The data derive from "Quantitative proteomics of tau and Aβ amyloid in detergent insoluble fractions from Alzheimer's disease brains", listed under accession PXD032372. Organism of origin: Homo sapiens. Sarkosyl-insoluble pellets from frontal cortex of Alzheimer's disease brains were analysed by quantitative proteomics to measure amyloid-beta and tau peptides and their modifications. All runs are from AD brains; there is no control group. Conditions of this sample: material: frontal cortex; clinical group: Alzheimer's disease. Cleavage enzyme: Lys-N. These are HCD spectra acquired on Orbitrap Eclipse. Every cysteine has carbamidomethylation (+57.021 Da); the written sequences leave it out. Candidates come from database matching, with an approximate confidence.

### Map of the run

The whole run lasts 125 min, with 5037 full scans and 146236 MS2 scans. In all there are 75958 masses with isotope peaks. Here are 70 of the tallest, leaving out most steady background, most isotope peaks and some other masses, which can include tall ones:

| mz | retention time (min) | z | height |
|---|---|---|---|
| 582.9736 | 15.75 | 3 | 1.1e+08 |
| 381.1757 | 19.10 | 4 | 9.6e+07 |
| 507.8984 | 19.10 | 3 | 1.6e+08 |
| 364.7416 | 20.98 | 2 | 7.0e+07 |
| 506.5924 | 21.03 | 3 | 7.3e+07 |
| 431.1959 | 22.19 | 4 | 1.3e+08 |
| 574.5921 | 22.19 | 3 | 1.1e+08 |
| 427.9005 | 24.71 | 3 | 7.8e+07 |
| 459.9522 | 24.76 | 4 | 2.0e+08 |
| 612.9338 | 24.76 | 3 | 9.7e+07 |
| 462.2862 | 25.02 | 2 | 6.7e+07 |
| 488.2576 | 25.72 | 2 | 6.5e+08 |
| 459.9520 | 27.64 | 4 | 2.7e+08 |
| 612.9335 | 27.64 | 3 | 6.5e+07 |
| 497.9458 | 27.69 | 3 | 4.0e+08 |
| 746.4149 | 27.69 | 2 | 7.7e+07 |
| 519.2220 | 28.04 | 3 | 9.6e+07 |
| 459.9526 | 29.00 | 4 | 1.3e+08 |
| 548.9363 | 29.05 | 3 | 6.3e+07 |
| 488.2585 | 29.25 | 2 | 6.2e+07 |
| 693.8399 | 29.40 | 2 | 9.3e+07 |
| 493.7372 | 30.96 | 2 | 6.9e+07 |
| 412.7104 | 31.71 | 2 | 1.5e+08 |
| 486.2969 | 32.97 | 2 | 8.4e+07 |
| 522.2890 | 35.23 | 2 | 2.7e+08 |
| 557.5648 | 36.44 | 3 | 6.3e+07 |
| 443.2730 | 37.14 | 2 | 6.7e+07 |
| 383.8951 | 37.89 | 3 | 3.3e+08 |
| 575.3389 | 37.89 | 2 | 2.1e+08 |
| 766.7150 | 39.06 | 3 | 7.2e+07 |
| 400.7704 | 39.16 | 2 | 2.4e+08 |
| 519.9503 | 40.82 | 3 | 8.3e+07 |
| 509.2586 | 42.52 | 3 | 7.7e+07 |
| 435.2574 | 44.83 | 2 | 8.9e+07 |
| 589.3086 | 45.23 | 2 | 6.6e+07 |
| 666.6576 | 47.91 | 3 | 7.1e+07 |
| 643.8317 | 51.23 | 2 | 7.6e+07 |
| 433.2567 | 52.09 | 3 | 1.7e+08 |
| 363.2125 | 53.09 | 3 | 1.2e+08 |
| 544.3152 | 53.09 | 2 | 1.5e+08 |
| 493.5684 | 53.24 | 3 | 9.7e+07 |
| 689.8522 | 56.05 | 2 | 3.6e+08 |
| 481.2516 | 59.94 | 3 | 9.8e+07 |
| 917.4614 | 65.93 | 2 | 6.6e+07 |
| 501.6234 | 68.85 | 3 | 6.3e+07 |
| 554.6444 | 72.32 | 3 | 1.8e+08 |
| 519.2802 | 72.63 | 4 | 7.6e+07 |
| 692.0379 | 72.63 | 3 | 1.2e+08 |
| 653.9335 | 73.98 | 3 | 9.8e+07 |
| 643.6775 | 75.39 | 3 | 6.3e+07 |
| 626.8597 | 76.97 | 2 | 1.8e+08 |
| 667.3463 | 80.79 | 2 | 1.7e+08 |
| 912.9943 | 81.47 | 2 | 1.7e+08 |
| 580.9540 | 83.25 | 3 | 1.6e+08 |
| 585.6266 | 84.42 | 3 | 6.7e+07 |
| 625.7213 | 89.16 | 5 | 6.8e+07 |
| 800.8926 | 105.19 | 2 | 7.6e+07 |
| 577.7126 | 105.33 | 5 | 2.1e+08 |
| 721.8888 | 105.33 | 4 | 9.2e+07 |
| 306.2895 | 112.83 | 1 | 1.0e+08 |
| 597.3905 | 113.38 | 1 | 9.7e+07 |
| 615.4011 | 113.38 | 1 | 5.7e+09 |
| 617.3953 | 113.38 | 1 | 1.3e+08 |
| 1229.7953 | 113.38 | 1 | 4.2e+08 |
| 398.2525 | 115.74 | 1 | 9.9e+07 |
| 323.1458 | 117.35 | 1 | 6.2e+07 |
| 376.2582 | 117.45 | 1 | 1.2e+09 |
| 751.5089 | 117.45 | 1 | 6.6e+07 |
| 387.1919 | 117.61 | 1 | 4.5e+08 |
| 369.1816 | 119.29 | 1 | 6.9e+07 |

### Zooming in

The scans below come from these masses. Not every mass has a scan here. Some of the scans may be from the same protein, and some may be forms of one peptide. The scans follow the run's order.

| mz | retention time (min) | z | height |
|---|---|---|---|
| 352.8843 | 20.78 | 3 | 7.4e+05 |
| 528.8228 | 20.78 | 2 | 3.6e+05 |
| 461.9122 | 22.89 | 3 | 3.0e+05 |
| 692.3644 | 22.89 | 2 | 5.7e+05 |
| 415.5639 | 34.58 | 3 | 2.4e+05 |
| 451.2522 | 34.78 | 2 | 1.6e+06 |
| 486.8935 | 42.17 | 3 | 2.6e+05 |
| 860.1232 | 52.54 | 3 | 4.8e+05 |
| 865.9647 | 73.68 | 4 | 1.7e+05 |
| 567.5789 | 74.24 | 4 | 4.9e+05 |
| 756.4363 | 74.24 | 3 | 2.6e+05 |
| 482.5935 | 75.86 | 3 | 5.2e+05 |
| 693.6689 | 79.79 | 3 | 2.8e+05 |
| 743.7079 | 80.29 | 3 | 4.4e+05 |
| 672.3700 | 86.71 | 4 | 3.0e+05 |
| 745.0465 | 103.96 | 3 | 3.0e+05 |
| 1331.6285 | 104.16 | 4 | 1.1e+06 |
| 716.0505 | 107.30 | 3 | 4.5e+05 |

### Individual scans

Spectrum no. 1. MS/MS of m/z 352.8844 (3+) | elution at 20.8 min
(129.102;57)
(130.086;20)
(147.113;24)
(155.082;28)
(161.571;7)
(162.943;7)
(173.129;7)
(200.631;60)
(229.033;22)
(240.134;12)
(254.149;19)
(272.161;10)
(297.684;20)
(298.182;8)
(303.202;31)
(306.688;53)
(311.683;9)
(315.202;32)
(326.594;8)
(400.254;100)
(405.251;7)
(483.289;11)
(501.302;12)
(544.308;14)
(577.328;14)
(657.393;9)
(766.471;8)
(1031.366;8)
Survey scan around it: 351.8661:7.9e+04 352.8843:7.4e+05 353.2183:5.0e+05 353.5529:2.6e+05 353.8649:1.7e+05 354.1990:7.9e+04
Peak annotations: 147.11: y1, 303.20: y3, 400.25: y4, 200.63: y4²⁺, 544.31: b5, 657.39: b6, 129.10: y1-H2O, 130.09: y1-NH3, 240.13: b2-H2O, 155.08: int PG, 254.15: int PGV, 272.16: int ASL
Call: KEKASLPGVK
Match confidence: probable

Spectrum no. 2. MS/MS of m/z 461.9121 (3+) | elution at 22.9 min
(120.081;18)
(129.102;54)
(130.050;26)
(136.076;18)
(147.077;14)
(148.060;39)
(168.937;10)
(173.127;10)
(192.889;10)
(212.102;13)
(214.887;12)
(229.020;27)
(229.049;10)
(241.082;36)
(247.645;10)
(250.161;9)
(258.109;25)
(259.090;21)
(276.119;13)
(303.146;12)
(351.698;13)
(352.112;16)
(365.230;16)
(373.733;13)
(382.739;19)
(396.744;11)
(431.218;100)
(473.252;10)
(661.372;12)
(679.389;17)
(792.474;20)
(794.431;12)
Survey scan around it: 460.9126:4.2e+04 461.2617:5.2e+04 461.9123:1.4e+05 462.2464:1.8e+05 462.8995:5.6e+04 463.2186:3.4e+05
Peak annotations: 148.06: y1, 276.12: y2, 365.23: b3, 679.39: b6, 792.47: b7, 396.74: b7²⁺, 130.05: y1-H2O, 258.11: y2-H2O, 259.09: y2-NH3, 661.37: b6-H2O
Call: KHVVQSISTQQE
Match confidence: probable

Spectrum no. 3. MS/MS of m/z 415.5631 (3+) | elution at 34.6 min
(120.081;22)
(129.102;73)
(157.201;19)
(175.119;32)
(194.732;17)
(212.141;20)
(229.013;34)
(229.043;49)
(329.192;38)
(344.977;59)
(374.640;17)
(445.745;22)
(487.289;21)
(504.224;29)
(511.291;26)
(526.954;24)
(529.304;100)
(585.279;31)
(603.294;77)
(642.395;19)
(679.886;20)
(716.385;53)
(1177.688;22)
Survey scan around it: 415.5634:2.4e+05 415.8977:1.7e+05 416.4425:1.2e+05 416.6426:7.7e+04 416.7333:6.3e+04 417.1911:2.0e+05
Peak annotations: 175.12: y1, 329.19: y3, 529.30: y5, 642.40: y6, 504.22: b5, 603.29: b6, 585.28: b6-H2O
Call: KGCGTVLLSGPR
Match confidence: probable

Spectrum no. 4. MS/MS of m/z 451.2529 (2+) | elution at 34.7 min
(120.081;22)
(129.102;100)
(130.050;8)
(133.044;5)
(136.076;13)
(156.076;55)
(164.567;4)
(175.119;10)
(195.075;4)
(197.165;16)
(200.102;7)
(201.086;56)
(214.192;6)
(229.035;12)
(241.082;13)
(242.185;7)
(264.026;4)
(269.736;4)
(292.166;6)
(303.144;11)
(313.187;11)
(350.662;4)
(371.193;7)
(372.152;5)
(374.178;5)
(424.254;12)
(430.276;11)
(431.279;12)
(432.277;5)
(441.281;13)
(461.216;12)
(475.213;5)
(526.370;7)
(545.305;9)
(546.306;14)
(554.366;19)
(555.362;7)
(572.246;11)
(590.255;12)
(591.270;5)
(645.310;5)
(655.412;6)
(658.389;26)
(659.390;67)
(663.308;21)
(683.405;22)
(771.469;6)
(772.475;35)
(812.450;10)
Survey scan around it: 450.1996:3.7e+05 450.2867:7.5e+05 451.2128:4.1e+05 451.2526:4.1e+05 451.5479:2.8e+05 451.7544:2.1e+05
Peak annotations: 461.22: y4, 242.19: b2, 441.28: b4, 554.37: b5, 683.41: b6, 812.45: b7, 201.09: y2-H2O, 572.25: y5-NH3, 424.25: b4-NH3, 214.19: a2, 526.37: a5, 655.41: a6, 313.19: int LAQ, 371.19: int QLE
Call: KLAQLEEA
Match confidence: confident

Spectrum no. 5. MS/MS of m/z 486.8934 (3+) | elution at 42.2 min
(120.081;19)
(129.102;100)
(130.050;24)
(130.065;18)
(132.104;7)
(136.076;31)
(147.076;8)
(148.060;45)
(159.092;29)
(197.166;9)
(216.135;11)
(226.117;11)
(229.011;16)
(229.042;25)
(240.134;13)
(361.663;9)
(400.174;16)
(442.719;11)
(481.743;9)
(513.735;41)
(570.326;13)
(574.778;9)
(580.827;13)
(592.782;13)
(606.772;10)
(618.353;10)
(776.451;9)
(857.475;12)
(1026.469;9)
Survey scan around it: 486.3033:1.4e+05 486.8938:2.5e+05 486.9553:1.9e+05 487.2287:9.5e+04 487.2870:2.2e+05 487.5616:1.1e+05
Peak annotations: 148.06: y1, 400.17: b6²⁺, 1026.47: b8, 513.74: b8²⁺, 606.77: b9²⁺, 130.05: y1-H2O, 240.13: b2-H2O, 159.09: immonium W
Call: KEQEHM[Oxidation]INWVE
Match confidence: probable

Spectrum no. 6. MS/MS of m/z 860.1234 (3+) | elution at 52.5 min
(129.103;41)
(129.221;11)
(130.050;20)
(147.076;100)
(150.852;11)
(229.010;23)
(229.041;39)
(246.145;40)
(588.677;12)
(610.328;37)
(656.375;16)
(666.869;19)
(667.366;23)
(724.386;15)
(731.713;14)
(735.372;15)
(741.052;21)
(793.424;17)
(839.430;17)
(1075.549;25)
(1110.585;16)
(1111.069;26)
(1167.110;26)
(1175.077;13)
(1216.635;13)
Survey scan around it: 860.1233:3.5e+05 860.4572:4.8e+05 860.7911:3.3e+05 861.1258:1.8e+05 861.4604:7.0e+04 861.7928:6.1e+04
Peak annotations: 147.08: y1, 246.15: y2, 656.38: b6, 793.42: b7, 610.33: b11²⁺, 666.87: b12²⁺, 724.39: b13²⁺, 839.43: b15²⁺, 1110.59: b20²⁺, 1167.11: b21²⁺, 1216.64: b22²⁺, 130.05: y1-NH3, 667.37: b12²⁺+i
Call: KQASIQHIQNAIDTEKSQQALVQ
Match confidence: probable

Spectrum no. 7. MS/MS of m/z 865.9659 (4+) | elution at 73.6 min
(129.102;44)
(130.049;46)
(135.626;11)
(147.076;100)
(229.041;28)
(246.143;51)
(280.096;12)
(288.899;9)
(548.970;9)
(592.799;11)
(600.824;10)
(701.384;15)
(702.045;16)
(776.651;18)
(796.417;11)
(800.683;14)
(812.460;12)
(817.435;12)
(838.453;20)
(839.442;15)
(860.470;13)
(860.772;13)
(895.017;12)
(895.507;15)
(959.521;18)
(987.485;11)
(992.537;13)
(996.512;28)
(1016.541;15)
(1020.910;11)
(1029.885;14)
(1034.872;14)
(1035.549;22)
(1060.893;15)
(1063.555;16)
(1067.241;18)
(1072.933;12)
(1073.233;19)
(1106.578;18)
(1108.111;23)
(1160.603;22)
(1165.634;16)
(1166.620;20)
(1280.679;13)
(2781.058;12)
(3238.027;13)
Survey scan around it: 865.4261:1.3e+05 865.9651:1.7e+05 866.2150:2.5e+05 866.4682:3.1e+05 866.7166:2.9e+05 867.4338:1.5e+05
Relative to scan 6, this peptide measures about 882.49 Da heavier. Shared peaks include scan 6's y1 and y2. Moved by the same mass, divided by the ion's charge: scan 6's b12²⁺ to 1108.11 (b20²⁺ here), b13²⁺ to 1165.63 (b21²⁺ here), b15²⁺ to 1280.68 (b23²⁺ here).
Peak annotations: 147.08: y1, 246.14: y2, 817.44: y22³⁺, 812.46: b7, 838.45: b15²⁺, 895.02: b16²⁺, 701.38: b19³⁺, 1108.11: b20²⁺, 1165.63: b21²⁺, 1280.68: b23²⁺, 1034.87: b28³⁺, 130.05: y1-NH3
Call: KLAQLEEAKQASIQHIQNAIDTEKSQQALVQ
Match confidence: probable

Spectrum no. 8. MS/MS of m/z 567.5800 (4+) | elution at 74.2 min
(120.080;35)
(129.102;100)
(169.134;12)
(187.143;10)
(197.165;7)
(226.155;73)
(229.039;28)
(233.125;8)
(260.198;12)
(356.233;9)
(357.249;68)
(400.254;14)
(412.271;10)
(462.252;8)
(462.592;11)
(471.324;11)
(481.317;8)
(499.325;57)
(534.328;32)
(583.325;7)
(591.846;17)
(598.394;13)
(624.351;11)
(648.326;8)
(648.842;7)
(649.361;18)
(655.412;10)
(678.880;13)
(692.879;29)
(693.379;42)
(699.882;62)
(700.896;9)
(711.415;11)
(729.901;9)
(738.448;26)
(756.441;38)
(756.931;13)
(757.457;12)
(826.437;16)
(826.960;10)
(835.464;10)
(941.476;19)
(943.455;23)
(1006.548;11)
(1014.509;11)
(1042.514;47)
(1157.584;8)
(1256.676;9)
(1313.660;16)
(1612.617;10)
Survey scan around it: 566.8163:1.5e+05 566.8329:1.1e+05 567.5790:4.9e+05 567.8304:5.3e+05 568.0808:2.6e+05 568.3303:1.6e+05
Peak annotations: 260.20: y2, 357.25: y3, 534.33: y9²⁺, 591.85: y10²⁺, 649.36: y11²⁺, 699.88: y12²⁺, 835.46: y15²⁺, 400.25: b4, 499.33: b5, 598.39: b6, 655.41: b7, 583.33: y10-NH3²⁺, 481.32: b5-H2O, 738.45: b8-H2O, 756.44: p³⁺
Call: KTAVVVGTITDDVRVQEVPKL
Match confidence: confident

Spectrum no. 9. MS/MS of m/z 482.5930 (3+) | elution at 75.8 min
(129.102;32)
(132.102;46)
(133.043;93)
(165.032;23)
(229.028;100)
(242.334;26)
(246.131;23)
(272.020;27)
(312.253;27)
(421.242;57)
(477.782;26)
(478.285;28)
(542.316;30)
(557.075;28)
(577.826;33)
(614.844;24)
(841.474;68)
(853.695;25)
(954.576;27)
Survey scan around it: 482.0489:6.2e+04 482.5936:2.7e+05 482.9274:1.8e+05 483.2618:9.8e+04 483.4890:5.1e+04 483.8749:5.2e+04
Peak annotations: 132.10: y1, 129.10: b2²⁺, 841.47: b8, 421.24: b8²⁺, 954.58: b9, 477.78: b9²⁺, 542.32: b10²⁺, 577.83: b11²⁺, 133.04: immonium C(cam), 478.29: b9²⁺+i
Call: KKLN[Deamidated]GLADLEACI
Match confidence: probable

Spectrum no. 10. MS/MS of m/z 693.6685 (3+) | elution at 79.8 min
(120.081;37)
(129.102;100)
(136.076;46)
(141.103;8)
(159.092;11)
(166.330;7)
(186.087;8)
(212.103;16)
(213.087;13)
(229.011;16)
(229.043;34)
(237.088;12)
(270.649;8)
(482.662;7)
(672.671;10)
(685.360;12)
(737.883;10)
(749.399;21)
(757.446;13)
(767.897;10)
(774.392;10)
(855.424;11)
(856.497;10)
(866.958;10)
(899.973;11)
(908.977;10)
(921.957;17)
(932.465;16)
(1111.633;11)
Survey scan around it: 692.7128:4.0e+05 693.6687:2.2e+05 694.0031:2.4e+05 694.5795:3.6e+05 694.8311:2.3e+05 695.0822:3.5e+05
Peak annotations: 237.09: y2, 757.45: b7, 856.50: b8, 749.40: b13²⁺, 921.96: b16²⁺, 855.42: b15-H2O²⁺, 159.09: immonium W
Call: KSSILLDVKPWDDETDM[Oxidation]A
Match confidence: possible

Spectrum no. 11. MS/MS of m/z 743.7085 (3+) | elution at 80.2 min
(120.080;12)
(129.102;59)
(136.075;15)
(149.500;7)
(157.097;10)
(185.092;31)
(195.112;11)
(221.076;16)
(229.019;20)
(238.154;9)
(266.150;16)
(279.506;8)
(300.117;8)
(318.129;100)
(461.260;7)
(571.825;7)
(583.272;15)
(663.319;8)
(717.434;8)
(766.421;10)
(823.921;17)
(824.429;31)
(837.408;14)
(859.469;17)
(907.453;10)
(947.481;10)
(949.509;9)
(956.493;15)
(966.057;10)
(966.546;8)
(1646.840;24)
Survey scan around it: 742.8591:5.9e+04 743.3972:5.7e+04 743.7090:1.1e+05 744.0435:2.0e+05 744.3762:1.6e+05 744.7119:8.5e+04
Peak annotations: 221.08: y2, 318.13: y3, 583.27: y6, 1646.84: b13, 823.92: b13²⁺, 956.49: b16²⁺, 300.12: y3-H2O, 947.48: b16-H2O²⁺, 157.10: int PS-CO, 185.09: int PS, 195.11: int PP, 266.15: int PPA, 120.08: immonium F, 824.43: b13²⁺+i
Call: KVWFRIPNQFQSDPPAPSD
Match confidence: possible

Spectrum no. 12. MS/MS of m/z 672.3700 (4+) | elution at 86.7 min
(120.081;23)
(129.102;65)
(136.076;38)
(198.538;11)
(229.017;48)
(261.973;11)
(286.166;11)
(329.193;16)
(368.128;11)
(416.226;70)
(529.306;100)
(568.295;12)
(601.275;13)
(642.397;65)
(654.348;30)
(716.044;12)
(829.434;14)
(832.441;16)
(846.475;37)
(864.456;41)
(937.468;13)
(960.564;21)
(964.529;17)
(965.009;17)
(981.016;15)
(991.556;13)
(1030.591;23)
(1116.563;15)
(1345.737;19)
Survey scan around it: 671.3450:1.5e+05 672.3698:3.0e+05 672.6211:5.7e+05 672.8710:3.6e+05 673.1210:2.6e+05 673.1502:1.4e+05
Against scan 3, the neutral mass is about 1441.78 Da heavier. Recurring here: scan 3's y3, y5 and y6.
Peak annotations: 329.19: y3, 416.23: y4, 529.31: y5, 642.40: y6, 1116.56: y11, 864.46: y17²⁺, 846.48: b7, 1030.59: b9, 1345.74: b12, 829.43: b7-NH3, 965.01: b18-NH3²⁺, 601.28: int PKGCGT, 120.08: immonium F
Call: KILTFDQLALDSPKGCGTVLLSGPR
Match confidence: probable

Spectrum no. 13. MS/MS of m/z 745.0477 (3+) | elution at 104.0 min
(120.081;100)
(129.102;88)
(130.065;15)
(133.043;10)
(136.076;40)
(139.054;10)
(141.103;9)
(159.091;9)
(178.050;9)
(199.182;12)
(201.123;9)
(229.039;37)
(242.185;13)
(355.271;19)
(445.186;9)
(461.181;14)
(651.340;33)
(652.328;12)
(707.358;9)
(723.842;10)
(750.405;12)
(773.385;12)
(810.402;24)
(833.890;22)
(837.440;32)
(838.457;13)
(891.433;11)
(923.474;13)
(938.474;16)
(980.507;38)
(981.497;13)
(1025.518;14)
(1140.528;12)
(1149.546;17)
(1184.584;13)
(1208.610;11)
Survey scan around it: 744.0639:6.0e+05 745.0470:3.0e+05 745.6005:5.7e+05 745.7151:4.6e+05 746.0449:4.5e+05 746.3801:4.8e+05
Peak annotations: 651.34: y5, 750.41: y6, 837.44: y7, 938.47: y8, 1025.52: y9, 1140.53: y10, 810.40: b6, 923.47: b7, 980.51: b8, 1208.61: b10, 129.10: y1-H2O, 242.19: y2-H2O, 120.08: immonium F, 136.08: immonium Y
Call: KFLYEELGLDSTSVFEDLK
Match confidence: confident

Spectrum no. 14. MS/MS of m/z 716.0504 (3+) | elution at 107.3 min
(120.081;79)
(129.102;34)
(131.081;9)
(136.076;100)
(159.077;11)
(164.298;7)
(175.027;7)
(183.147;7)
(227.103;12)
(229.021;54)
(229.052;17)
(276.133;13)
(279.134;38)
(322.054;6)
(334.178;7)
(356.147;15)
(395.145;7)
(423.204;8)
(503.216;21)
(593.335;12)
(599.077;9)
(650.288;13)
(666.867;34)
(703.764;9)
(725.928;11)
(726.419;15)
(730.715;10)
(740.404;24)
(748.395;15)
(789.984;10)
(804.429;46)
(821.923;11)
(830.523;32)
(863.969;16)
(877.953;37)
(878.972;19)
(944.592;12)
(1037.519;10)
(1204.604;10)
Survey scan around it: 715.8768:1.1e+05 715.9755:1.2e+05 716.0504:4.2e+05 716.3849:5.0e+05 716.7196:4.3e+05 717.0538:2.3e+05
Peak annotations: 279.13: y2, 830.52: b7, 593.34: b10²⁺, 666.87: b11²⁺, 740.40: b12²⁺, 804.43: b13²⁺, 227.10: int PE, 276.13: int FQ, 334.18: int YGL, 356.15: int PEE, 423.20: int FFQ, 503.22: int PEEF, 120.08: immonium F, 136.08: immonium Y
Call: KVRYGLIPEEFFQFLYP
Match confidence: probable

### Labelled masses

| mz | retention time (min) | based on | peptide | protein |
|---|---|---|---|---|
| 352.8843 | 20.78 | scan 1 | KEKASLPGVK | EEF1B2 |
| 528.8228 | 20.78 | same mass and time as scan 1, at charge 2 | KEKASLPGVK | EEF1B2 |
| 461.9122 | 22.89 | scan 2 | KHVVQSISTQQE | ATP5PB |
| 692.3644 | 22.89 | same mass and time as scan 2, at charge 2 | KHVVQSISTQQE | ATP5PB |
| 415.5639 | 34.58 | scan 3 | KGCGTVLLSGPR | RPL18 |
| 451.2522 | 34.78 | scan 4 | KLAQLEEA | ATP5PB |
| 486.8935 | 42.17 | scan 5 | KEQEHM[Oxidation]INWVE | ATP5PB |
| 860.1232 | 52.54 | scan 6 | KQASIQHIQNAIDTEKSQQALVQ | ATP5PB |
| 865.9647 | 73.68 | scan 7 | KLAQLEEAKQASIQHIQNAIDTEKSQQALVQ | ATP5PB |
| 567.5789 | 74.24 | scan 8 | KTAVVVGTITDDVRVQEVPKL | RPL18 |
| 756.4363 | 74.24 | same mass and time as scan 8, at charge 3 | KTAVVVGTITDDVRVQEVPKL | RPL18 |
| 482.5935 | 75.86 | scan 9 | KKLN[Deamidated]GLADLEACI | PREPL |
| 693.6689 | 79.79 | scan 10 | KSSILLDVKPWDDETDM[Oxidation]A (uncertain) | EEF1B2 (or a close relative), if the peptide is right |
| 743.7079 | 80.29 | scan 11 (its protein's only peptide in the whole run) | KVWFRIPNQFQSDPPAPSD (uncertain) | HEBP1, if the peptide is right (rests on one peptide) |
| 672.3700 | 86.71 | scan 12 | KILTFDQLALDSPKGCGTVLLSGPR | RPL18 |
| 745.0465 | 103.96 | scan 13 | KFLYEELGLDSTSVFEDLK | PREPL |
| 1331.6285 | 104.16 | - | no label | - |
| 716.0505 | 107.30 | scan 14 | KVRYGLIPEEFFQFLYP | ATP5PB |

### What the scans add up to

- Scans 2, 4, 5, 6, 7 and 14: 6 peptides of ATP synthase peripheral stalk subunit b, mitochondrial (ATP5PB, P24539). These scans cover residues 53-69, 131-161 and 210-232 of its 256 residues.
- Scans 3, 8 and 12: 3 peptides of Large ribosomal subunit protein eL18 (RPL18, Q07020). These scans cover residues 78-98 and 119-143 of its 188 residues.
- Scans 9 and 13: 2 peptides of Prolyl endopeptidase-like (PREPL, Q4J6C6). These scans cover residues 527-539 and 704-722 of its 727 residues.